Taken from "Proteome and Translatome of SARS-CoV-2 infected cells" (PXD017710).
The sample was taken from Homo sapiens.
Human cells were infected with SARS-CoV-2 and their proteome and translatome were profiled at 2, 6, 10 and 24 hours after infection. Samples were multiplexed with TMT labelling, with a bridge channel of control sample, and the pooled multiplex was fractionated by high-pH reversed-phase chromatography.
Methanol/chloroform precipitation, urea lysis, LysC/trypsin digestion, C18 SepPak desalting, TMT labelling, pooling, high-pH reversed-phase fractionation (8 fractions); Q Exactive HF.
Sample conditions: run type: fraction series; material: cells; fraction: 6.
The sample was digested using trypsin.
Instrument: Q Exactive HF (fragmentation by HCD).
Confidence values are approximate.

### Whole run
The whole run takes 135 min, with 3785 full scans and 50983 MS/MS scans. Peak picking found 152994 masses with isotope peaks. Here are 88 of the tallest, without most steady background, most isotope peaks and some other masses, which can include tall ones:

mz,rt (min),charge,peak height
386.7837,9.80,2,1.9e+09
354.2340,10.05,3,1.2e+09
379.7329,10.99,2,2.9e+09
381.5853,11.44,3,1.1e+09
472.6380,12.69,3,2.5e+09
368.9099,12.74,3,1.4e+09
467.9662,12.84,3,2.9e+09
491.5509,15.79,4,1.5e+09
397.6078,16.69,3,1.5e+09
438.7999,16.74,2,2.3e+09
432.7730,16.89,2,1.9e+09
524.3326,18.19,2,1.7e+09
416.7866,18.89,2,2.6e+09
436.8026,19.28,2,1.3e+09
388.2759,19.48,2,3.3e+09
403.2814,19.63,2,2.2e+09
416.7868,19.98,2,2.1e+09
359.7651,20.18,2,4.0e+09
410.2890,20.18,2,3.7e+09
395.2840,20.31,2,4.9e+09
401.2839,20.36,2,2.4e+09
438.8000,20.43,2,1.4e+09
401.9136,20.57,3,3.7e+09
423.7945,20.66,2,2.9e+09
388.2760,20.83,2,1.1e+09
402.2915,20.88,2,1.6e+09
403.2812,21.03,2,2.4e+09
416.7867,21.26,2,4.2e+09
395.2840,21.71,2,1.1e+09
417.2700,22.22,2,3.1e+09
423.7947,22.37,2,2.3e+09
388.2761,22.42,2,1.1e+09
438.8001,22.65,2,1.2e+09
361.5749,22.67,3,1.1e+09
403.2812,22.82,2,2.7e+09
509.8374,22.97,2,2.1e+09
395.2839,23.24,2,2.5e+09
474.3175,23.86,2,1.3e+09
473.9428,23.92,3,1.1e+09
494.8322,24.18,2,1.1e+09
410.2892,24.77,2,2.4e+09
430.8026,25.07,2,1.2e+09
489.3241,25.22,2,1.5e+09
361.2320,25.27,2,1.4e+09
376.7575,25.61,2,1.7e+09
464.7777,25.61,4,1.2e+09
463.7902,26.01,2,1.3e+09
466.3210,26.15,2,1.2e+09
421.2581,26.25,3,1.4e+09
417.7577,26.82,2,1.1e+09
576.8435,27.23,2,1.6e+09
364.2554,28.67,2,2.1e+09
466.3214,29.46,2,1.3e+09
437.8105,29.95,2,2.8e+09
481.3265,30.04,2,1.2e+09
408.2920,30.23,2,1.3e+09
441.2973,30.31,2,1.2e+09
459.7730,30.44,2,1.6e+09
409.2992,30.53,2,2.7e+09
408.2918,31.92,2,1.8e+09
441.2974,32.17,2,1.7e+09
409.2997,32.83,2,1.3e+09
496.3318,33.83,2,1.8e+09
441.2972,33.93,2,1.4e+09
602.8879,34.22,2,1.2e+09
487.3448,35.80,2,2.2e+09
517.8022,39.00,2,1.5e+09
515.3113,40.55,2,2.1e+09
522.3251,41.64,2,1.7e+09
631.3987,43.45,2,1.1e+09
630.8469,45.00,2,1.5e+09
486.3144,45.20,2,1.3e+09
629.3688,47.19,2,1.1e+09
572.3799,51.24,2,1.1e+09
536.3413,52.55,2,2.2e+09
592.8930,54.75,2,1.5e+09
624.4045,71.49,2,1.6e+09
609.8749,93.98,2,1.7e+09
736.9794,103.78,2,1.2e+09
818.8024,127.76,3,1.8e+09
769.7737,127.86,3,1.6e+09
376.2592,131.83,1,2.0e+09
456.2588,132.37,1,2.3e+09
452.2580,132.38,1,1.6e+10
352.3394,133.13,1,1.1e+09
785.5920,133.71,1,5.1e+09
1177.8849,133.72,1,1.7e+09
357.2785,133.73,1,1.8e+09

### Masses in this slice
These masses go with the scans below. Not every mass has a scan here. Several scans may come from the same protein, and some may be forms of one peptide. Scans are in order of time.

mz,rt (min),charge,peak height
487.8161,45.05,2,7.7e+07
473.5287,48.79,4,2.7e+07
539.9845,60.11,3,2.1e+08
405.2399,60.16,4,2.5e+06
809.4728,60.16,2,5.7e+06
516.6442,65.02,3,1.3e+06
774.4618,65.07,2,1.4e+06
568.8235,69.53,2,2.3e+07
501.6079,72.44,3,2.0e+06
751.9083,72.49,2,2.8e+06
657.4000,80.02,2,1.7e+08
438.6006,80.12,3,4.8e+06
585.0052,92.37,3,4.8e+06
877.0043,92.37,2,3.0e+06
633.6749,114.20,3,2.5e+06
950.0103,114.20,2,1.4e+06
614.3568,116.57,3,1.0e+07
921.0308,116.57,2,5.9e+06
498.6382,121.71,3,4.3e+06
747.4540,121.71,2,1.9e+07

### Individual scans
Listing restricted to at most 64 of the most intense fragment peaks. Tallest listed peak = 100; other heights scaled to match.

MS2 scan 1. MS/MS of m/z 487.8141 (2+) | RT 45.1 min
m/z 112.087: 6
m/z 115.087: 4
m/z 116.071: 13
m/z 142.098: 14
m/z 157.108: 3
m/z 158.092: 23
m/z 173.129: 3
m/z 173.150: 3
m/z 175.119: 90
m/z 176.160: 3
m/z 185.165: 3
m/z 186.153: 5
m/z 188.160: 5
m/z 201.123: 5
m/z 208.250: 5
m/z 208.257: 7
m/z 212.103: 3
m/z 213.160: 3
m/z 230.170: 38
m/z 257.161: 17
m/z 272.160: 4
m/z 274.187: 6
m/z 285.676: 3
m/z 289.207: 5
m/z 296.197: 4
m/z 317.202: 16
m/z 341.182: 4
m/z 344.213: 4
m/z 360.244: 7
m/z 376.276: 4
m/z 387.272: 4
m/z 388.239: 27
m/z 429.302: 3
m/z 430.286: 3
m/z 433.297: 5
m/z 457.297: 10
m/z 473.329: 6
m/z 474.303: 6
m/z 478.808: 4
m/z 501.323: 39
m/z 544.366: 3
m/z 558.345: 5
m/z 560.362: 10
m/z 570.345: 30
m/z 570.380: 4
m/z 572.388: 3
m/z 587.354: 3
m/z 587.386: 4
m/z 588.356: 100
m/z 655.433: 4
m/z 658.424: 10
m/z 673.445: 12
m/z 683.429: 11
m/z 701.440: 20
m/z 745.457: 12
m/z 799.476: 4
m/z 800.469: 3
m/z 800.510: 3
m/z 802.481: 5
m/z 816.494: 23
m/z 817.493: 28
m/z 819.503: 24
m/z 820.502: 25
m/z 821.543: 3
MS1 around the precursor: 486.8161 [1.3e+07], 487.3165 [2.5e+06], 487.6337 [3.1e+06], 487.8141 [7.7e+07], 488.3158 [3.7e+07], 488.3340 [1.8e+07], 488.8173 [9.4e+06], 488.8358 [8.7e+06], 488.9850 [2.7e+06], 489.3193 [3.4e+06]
Putative peptide: [TMT6plex]-SALSIVR - 99%
Source protein: Dual specificity protein phosphatase 3 (DUSP3, P51452)
Fragment assignments: 175.119 y1 | 274.187 y2 | 387.272 y3 | 474.303 y4 | 587.386 y5 | 658.424 y6 | 317.202 b1 | 388.239 b2 | 501.323 b3 | 588.356 b4 | 701.440 b5 | 800.510 b6 | 157.108 y1-H2O | 158.092 y1-NH3 | 257.161 y2-NH3 | 570.345 b4-H2O | 683.429 b5-H2O | 289.207 a1 | 360.244 a2 | 473.329 a3 | 560.362 a4 | 673.445 a5 | 478.808 parent-H2O++ | 173.129 internal-LS-CO | 185.165 internal-IV-CO | 201.123 internal-LS | 213.160 internal-IV | 272.160 internal-ALS | 112.087 R-NH3 immonium | 230.170 whole tag

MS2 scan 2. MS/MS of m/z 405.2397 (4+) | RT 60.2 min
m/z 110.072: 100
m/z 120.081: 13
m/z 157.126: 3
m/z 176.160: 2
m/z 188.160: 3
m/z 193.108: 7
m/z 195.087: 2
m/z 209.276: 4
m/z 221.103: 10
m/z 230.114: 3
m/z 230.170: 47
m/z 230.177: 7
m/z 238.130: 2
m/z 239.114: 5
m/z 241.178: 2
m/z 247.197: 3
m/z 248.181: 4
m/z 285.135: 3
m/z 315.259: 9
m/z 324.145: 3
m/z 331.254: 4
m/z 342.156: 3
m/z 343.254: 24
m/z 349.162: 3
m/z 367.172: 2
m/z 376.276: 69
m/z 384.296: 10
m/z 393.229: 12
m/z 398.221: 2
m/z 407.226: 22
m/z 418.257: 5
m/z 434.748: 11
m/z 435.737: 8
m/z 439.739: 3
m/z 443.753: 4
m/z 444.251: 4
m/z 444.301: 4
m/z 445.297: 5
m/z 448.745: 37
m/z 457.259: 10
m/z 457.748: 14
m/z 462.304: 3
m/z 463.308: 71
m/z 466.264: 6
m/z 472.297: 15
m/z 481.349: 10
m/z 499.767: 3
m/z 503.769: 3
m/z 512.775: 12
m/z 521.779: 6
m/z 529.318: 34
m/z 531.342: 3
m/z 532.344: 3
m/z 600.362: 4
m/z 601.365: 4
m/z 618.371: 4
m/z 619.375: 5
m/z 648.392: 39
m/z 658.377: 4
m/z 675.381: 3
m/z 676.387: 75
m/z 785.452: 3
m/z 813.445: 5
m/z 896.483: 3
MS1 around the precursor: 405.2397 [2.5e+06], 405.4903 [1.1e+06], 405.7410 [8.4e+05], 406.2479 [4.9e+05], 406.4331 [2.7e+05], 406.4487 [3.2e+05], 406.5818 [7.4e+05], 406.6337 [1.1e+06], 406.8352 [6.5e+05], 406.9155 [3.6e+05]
Putative peptide: [TMT6plex]-LEGFHTQISK[TMT6plex] - 99%
Source protein: Proteasome activator complex subunit 1 (PSME1, Q06323)
Fragment assignments: 376.276 y1 | 463.308 y2 | 343.254 b1 | 472.297 b2 | 529.318 b3 | 676.387 b4 | 813.445 b5 | 407.226 b5++ | 457.748 b6++ | 521.779 b7++ | 445.297 y2-H2O | 658.377 b4-H2O | 398.221 b5-H2O++ | 896.483 b6-H2O | 448.745 b6-H2O++ | 512.775 b7-H2O++ | 315.259 a1 | 444.301 a2 | 648.392 a4 | 785.452 a5 | 221.103 internal-HT-H2O | 230.114 internal-TQ | 239.114 internal-HT | 285.135 internal-FH | 342.156 internal-GFH | 349.162 internal-HTQ-H2O | 367.172 internal-HTQ | 110.072 H immonium | 120.081 F immonium | 230.170 whole tag

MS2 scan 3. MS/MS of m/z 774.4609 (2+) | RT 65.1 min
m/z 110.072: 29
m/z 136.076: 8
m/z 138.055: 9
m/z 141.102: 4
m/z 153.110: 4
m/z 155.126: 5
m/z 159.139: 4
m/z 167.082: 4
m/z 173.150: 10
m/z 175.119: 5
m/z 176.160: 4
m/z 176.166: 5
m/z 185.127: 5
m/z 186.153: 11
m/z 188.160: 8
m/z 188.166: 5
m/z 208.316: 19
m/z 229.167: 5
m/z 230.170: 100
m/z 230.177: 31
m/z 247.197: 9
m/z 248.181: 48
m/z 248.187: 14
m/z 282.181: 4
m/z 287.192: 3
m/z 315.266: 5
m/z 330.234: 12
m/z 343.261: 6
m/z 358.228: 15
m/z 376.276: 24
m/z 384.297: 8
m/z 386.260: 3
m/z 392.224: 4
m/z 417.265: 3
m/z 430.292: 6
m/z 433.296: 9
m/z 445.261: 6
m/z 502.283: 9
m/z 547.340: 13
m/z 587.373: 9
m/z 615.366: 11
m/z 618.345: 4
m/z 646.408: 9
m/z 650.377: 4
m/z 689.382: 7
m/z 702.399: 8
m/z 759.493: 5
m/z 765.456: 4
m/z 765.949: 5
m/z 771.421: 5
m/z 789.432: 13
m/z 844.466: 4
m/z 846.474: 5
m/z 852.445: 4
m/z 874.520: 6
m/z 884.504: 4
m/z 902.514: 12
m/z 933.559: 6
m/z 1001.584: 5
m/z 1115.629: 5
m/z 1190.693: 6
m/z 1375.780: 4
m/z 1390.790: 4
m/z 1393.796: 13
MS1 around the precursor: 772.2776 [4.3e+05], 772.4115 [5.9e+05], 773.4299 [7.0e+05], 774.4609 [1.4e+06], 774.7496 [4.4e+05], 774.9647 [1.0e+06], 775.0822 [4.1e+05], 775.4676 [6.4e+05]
Putative peptide: [TMT6plex]-QSGLSSLVNGK[TMT6plex] - 99%
Source protein: E3 ubiquitin-protein ligase TRIM33 (TRIM33, Q9UPN9)
Fragment assignments: 376.276 y1 | 433.296 y2 | 547.340 y3 | 646.408 y4 | 759.493 y5 | 933.559 y7 | 1190.693 y10 | 358.228 b1 | 445.261 b2 | 502.283 b3 | 615.366 b4 | 702.399 b5 | 789.432 b6 | 902.514 b7 | 1001.584 b8 | 1115.629 b9 | 771.421 b6-H2O | 884.504 b7-H2O | 330.234 a1 | 417.265 a2 | 587.373 a4 | 874.520 a7 | 765.456 parent-H2O++ | 765.949 parent-NH3++ | 230.170 whole tag

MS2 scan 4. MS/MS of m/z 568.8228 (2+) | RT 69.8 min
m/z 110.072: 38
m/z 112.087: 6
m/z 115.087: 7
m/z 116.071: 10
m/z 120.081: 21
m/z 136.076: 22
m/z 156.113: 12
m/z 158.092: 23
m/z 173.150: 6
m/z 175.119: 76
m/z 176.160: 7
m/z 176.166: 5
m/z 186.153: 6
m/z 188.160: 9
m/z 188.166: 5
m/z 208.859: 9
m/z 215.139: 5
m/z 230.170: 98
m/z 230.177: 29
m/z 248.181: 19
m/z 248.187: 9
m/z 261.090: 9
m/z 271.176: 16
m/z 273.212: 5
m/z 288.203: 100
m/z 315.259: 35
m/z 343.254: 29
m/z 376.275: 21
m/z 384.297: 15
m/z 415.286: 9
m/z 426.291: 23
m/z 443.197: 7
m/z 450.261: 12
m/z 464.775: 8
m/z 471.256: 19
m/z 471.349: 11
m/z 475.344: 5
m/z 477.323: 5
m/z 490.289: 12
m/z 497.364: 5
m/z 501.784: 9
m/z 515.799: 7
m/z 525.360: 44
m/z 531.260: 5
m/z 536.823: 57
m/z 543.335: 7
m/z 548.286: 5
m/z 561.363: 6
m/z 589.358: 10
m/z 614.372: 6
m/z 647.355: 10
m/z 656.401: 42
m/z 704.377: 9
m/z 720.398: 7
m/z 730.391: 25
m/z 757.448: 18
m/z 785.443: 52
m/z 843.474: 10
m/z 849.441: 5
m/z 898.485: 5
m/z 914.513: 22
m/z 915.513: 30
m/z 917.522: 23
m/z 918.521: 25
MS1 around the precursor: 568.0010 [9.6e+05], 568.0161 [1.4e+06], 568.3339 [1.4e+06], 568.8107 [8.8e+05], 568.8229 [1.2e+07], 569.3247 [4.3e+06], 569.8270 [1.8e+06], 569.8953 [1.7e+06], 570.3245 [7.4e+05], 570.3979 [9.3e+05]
Putative peptide: [TMT6plex]-LM[Oxidation]VMEIR - 99%
Source protein: Proteasome activator complex subunit 1 (PSME1, Q06323)
Fragment assignments: 175.119 y1 | 288.203 y2 | 548.286 y4 | 647.355 y5 | 343.254 b1 | 490.289 b2 | 589.358 b3 | 720.398 b4 | 849.441 b5 | 158.092 y1-NH3 | 271.176 y2-NH3 | 531.260 y4-NH3 | 730.391 y6-CH4SO | 426.291 b2-CH4SO | 525.360 b3-CH4SO | 656.401 b4-CH4SO | 785.443 b5-CH4SO | 315.259 a1 | 561.363 a3 | 536.823 parent-CH4SO++ | 112.087 R-NH3 immonium | 230.170 whole tag

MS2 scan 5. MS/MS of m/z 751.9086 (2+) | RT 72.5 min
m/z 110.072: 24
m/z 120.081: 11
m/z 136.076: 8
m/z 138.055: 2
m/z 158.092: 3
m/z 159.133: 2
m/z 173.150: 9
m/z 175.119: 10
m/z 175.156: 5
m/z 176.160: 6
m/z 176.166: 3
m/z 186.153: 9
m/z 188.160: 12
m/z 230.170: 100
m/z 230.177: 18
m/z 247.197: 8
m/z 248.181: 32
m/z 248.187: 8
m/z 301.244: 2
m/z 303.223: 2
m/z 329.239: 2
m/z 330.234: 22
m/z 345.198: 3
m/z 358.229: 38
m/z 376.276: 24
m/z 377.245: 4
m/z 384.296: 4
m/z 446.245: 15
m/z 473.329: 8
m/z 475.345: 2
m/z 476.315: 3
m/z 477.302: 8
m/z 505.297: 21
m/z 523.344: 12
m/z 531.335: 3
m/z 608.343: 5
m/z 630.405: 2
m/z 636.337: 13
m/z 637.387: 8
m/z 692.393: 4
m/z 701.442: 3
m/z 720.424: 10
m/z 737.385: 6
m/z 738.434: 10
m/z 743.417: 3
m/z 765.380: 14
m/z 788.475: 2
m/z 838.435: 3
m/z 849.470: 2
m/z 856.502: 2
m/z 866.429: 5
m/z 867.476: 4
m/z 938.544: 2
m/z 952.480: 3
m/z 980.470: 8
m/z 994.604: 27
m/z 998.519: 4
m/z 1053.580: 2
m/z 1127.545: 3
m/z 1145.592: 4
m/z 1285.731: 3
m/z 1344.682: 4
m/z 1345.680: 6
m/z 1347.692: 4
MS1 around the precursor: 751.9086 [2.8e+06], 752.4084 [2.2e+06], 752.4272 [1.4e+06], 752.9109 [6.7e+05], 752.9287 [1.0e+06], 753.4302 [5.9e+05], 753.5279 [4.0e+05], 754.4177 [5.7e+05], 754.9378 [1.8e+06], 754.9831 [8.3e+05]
Putative peptide: [TMT6plex]-QFMETNFK[TMT6plex] - 99%
Source protein: Probable maltase-glucoamylase 2 (MGAM2, Q2M2H8)
Fragment assignments: 376.276 y1 | 523.344 y2 | 637.387 y3 | 738.434 y4 | 867.476 y5 | 998.519 y6 | 1145.592 y7 | 358.229 b1 | 505.297 b2 | 636.337 b3 | 765.380 b4 | 866.429 b5 | 980.470 b6 | 1127.545 b7 | 720.424 y4-H2O | 849.470 y5-H2O | 330.234 a1 | 477.302 a2 | 608.343 a3 | 737.385 a4 | 838.435 a5 | 952.480 a6 | 120.081 F immonium | 230.170 whole tag

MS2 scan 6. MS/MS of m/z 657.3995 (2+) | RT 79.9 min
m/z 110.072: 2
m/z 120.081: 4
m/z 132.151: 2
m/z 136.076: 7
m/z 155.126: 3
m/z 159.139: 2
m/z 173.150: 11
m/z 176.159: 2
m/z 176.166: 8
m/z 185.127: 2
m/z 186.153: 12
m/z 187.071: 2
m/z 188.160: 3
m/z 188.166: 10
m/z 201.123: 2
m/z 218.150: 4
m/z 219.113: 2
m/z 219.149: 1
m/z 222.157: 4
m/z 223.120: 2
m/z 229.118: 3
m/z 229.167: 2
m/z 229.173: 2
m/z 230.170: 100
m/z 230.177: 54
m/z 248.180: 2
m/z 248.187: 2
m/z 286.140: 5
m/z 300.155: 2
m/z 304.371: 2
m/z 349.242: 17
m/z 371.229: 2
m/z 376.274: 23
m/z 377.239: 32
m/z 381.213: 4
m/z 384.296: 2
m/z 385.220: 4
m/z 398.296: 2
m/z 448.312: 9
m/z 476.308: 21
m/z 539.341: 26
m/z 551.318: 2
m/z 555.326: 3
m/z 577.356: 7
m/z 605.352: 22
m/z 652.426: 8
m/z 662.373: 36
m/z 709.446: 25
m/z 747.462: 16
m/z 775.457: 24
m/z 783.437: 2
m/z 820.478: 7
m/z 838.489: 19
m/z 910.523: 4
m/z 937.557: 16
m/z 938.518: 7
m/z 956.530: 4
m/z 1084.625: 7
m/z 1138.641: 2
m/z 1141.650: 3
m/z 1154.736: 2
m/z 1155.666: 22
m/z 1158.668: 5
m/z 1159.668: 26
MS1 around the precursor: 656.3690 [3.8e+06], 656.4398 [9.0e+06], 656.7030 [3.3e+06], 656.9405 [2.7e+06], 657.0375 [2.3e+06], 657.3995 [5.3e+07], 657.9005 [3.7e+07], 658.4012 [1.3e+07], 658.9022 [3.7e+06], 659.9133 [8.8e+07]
Putative peptide: [TMT6plex]-FVEGLYK[TMT6plex] - 50%; [TMT6plex]-FVEGIYK[TMT6plex] - 50%
The I/L forms fit the peaks equally well.
Source protein: Transthyretin (TTR, P02766)
Fragment assignments, taking the likeliest candidate: 376.274 y1 | 539.341 y2 | 652.426 y3 | 709.446 y4 | 838.489 y5 | 937.557 y6 | 377.239 b1 | 476.308 b2 | 605.352 b3 | 662.373 b4 | 775.457 b5 | 938.518 b6 | 820.478 y5-H2O | 349.242 a1 | 448.312 a2 | 577.356 a3 | 747.462 a5 | 910.523 a6 | 187.071 internal-EG | 201.123 internal-VE-CO | 229.118 internal-VE | 286.140 internal-VEG | 300.155 internal-EGL | 120.081 F immonium | 136.076 Y immonium | 230.170 whole tag

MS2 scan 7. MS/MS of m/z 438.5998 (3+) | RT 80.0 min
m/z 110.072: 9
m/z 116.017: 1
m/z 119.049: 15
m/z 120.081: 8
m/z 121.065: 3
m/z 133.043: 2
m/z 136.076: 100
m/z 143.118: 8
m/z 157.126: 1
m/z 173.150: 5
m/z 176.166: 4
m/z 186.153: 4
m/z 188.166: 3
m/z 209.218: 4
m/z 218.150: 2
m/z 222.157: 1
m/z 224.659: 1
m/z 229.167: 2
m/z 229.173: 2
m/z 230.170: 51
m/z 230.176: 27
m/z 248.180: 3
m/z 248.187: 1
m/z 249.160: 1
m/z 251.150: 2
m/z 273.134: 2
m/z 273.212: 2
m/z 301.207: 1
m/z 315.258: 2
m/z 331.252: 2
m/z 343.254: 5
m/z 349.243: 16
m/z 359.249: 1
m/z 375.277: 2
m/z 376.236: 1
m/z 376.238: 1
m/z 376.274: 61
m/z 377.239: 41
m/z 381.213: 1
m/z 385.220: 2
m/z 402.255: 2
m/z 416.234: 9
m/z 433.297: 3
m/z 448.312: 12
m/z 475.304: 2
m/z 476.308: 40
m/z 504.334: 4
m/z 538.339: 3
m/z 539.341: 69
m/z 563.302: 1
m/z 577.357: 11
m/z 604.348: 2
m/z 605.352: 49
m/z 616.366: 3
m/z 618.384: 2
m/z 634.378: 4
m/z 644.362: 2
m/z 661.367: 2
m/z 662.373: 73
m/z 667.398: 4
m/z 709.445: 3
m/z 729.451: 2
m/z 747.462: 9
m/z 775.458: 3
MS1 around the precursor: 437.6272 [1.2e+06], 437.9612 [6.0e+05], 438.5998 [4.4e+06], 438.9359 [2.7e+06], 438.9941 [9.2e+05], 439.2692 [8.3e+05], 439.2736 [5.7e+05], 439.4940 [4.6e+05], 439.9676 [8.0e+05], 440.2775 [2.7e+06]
Putative peptide: [TMT6plex]-FVEGLYK[TMT6plex] - 50%; [TMT6plex]-FVEGIYK[TMT6plex] - 50%
The I/L forms fit the peaks equally well.
Source protein: Transthyretin (TTR, P02766)
Fragment assignments, taking the likeliest candidate: 376.274 y1 | 539.341 y2 | 709.445 y4 | 377.239 b1 | 476.308 b2 | 605.352 b3 | 662.373 b4 | 775.458 b5 | 359.249 y1-NH3 | 644.362 b4-H2O | 349.243 a1 | 448.312 a2 | 577.357 a3 | 634.378 a4 | 747.462 a5 | 120.081 F immonium | 136.076 Y immonium | 230.170 whole tag

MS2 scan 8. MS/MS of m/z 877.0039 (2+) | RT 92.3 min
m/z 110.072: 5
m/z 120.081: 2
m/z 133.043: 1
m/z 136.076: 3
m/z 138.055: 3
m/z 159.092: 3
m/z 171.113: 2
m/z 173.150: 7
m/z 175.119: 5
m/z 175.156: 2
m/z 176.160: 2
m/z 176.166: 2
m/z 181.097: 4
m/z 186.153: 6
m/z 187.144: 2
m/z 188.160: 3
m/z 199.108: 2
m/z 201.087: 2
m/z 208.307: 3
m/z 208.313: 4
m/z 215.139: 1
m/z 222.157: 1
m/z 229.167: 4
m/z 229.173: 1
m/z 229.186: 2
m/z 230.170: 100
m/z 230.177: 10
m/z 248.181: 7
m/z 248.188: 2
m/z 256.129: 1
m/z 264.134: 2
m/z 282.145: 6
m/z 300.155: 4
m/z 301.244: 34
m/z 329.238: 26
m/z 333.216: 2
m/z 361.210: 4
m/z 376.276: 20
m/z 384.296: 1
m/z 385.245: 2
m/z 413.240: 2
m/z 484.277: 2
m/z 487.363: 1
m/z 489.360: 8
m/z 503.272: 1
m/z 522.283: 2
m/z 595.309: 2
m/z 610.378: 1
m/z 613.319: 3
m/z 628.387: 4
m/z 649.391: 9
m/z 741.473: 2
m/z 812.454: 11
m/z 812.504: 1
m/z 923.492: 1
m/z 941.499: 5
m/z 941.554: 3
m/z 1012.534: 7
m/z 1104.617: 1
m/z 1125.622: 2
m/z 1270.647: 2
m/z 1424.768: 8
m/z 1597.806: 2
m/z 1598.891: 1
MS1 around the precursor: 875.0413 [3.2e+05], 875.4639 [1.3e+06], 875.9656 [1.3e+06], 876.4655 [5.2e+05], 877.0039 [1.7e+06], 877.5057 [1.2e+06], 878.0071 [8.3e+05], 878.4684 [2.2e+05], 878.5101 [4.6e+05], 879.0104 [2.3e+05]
Putative peptide: [TMT6plex]-VPTTLAEYC[Carbamidomethyl]IK[TMT6plex] - 99%
Source protein: Ubiquitin-conjugating enzyme E2 R2 (UBE2R2, Q712K3)
Fragment assignments: 376.276 y1 | 489.360 y2 | 649.391 y3 | 812.454 y4 | 941.499 y5 | 1012.534 y6 | 1125.622 y7 | 1424.768 y10 | 329.238 b1 | 628.387 b4 | 741.473 b5 | 812.504 b6 | 941.554 b7 | 1104.617 b8 | 923.492 y5-H2O | 610.378 b4-H2O | 301.244 a1 | 282.145 internal-PTT-H2O | 300.155 internal-PTT | 413.240 internal-PTTL | 484.277 internal-PTTLA | 613.319 internal-PTTLAE | 133.043 C(cam) immonium | 136.076 Y immonium | 230.170 whole tag

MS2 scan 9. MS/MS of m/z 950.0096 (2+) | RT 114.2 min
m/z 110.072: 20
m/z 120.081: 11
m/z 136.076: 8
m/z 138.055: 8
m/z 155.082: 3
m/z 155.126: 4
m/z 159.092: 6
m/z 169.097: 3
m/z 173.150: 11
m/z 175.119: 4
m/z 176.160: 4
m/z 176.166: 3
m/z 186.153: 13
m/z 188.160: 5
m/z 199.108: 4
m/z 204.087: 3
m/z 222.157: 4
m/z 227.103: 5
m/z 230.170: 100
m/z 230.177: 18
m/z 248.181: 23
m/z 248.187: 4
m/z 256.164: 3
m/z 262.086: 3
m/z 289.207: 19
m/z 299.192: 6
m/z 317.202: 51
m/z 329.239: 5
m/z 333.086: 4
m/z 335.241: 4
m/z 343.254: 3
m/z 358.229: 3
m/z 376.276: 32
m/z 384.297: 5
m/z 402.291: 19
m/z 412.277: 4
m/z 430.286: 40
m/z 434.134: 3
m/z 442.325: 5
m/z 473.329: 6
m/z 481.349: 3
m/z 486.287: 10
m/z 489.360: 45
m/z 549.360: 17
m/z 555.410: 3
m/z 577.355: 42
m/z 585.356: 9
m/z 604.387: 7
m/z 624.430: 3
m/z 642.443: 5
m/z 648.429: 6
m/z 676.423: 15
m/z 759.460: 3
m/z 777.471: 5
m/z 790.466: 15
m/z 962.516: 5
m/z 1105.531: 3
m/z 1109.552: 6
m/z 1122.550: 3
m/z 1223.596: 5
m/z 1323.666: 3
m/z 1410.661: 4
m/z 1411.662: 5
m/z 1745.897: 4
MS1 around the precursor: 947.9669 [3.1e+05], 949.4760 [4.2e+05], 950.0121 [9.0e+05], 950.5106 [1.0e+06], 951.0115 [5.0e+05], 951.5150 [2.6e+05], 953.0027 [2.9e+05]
Putative peptide: [TMT6plex]-SIFVTC[Carbamidomethyl]GDWDLK[TMT6plex] - 99%
Source protein: ERI1 exoribonuclease 3 (ERI3, O43414)
Fragment assignments: 376.276 y1 | 489.360 y2 | 604.387 y3 | 790.466 y4 | 962.516 y6 | 1122.550 y7 | 1223.596 y8 | 317.202 b1 | 430.286 b2 | 577.355 b3 | 676.423 b4 | 777.471 b5 | 1109.552 b8 | 1410.661 b10 | 412.277 b2-H2O | 759.460 b5-H2O | 289.207 a1 | 402.291 a2 | 549.360 a3 | 648.429 a4 | 262.086 internal-TC[Carbamidomethyl] | 333.086 internal-C[Carbamidomethyl]GD | 434.134 internal-TC[Carbamidomethyl]GD | 120.081 F immonium | 159.092 W immonium | 230.170 whole tag | 1411.662 b10 13C

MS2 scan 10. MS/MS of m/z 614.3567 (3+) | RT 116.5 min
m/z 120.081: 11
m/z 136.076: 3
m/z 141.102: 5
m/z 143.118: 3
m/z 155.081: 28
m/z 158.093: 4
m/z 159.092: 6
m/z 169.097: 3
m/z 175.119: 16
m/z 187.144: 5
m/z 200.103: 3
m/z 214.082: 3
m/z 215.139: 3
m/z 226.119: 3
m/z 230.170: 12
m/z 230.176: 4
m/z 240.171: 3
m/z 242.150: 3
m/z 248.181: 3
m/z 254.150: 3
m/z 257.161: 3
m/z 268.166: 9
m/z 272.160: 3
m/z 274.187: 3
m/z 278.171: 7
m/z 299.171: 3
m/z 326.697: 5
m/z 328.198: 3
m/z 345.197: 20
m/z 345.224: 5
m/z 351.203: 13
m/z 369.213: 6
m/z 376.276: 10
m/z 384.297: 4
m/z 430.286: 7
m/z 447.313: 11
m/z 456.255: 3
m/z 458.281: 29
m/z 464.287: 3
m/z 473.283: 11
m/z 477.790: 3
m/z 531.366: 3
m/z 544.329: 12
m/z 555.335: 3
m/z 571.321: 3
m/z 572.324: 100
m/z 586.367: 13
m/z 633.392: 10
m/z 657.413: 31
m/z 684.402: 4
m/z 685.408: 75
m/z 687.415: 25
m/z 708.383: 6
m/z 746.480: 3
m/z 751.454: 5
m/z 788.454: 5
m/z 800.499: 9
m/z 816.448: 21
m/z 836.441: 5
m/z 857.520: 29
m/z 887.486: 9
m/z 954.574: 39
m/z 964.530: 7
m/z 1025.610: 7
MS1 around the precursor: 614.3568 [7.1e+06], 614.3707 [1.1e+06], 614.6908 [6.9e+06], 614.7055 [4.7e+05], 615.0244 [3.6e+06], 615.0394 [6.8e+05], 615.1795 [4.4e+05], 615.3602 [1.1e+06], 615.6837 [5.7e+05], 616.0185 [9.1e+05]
Putative peptide: [TMT6plex]-DLNLMAPGLTIQAVR - 99%
Source protein: Erlin-1 (ERLIN1, O75477)
Fragment assignments: 175.119 y1 | 274.187 y2 | 345.224 y3 | 473.283 y4 | 586.367 y5 | 687.415 y6 | 800.499 y7 | 857.520 y8 | 954.574 y9 | 477.790 y9++ | 1025.610 y10 | 345.197 b1 | 458.281 b2 | 572.324 b3 | 685.408 b4 | 816.448 b5 | 887.486 b6 | 158.093 y1-NH3 | 257.161 y2-NH3 | 328.198 y3-NH3 | 456.255 y4-NH3 | 430.286 a2 | 544.329 a3 | 657.413 a4 | 788.454 a5 | 141.102 internal-AP-CO | 155.081 internal-PG | 169.097 internal-AP | 187.144 internal-LT-CO | 200.103 internal-QA | 215.139 internal-LT | 226.119 internal-APG | 242.150 internal-IQ | 254.150 internal-GLT-H2O | 268.166 internal-PGL | 272.160 internal-GLT | 299.171 internal-QAV | 369.213 internal-PGLT | 230.170 whole tag
Probably mixed in: [TMT6plex]-DLPPVSGSIIWAK[TMT6plex] (3+), giving 376.276 y1 | 447.313 y2 | 555.335 b3 | 633.392 y3 | 746.480 y4 | 751.454 b5

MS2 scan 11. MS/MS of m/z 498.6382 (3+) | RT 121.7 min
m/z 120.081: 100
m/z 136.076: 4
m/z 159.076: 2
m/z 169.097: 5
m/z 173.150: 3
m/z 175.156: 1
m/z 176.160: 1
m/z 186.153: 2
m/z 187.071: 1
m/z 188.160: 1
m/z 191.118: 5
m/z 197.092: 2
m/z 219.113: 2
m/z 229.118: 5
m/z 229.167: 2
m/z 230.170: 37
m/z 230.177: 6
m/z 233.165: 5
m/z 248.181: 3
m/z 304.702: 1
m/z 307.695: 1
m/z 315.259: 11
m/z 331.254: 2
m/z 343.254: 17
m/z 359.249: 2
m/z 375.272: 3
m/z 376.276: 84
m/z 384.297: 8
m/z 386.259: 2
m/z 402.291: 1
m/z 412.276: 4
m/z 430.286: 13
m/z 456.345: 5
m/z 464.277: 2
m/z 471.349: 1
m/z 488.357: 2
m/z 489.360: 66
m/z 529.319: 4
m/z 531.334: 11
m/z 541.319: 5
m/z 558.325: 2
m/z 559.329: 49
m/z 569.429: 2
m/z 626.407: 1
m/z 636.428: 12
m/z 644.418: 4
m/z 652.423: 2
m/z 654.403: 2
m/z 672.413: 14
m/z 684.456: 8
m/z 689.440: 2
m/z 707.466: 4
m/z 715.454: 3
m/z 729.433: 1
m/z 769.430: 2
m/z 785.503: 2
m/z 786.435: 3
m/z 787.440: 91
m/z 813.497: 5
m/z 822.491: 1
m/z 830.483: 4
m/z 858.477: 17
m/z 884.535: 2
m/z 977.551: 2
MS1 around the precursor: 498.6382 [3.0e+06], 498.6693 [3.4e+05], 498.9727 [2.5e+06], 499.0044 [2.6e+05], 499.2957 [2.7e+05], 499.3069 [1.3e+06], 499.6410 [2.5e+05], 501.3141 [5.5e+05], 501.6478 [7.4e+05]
Putative peptide: [TMT6plex]-ISELDAFLK[TMT6plex] - 99%
Source protein: Proteasome activator complex subunit 1 (PSME1, Q06323)
Fragment assignments: 376.276 y1 | 489.360 y2 | 636.428 y3 | 707.466 y4 | 822.491 y5 | 343.254 b1 | 430.286 b2 | 559.329 b3 | 672.413 b4 | 787.440 b5 | 858.477 b6 | 359.249 y1-NH3 | 471.349 y2-H2O | 412.276 b2-H2O | 541.319 b3-H2O | 654.403 b4-H2O | 769.430 b5-H2O | 315.259 a1 | 402.291 a2 | 531.334 a3 | 644.418 a4 | 830.483 a6 | 159.076 internal-DA-CO | 187.071 internal-DA | 191.118 internal-AF-CO | 219.113 internal-AF | 229.118 internal-LD | 120.081 F immonium | 230.170 whole tag

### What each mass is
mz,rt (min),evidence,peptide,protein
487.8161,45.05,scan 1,[TMT6plex]-SALSIVR,DUSP3
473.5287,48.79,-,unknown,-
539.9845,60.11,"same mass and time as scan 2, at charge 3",[TMT6plex]-LEGFHTQISK[TMT6plex],PSME1
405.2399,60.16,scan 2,[TMT6plex]-LEGFHTQISK[TMT6plex],PSME1
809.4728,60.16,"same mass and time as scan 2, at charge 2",[TMT6plex]-LEGFHTQISK[TMT6plex],PSME1
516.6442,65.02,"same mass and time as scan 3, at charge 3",[TMT6plex]-QSGLSSLVNGK[TMT6plex],TRIM33
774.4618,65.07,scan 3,[TMT6plex]-QSGLSSLVNGK[TMT6plex],TRIM33
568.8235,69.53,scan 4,[TMT6plex]-LM[Oxidation]VMEIR,PSME1
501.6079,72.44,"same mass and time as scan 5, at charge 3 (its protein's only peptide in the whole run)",[TMT6plex]-QFMETNFK[TMT6plex],MGAM2 (rests on one peptide)
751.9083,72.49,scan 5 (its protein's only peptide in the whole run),[TMT6plex]-QFMETNFK[TMT6plex],MGAM2 (rests on one peptide)
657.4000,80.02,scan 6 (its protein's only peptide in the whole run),[TMT6plex]-FVEGLYK[TMT6plex] (I or L uncertain),TTR (rests on one peptide)
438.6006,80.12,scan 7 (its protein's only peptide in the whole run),[TMT6plex]-FVEGLYK[TMT6plex] (I or L uncertain),TTR (rests on one peptide)
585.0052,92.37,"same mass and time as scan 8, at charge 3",[TMT6plex]-VPTTLAEYC[Carbamidomethyl]IK[TMT6plex],UBE2R2
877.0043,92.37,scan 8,[TMT6plex]-VPTTLAEYC[Carbamidomethyl]IK[TMT6plex],UBE2R2
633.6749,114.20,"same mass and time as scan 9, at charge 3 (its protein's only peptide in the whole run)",[TMT6plex]-SIFVTC[Carbamidomethyl]GDWDLK[TMT6plex],ERI3 (rests on one peptide)
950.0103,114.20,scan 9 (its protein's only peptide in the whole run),[TMT6plex]-SIFVTC[Carbamidomethyl]GDWDLK[TMT6plex],ERI3 (rests on one peptide)
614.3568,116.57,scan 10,[TMT6plex]-DLNLMAPGLTIQAVR,ERLIN1
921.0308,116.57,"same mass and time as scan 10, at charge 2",[TMT6plex]-DLNLMAPGLTIQAVR,ERLIN1
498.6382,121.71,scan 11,[TMT6plex]-ISELDAFLK[TMT6plex],PSME1
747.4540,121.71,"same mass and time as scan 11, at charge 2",[TMT6plex]-ISELDAFLK[TMT6plex],PSME1

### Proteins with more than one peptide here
- Scans 2, 4 and 11: 3 peptides of Proteasome activator complex subunit 1 (PSME1, Q06323). These scans cover residues 37-45, 167-176 and 214-220 of its 249 residues.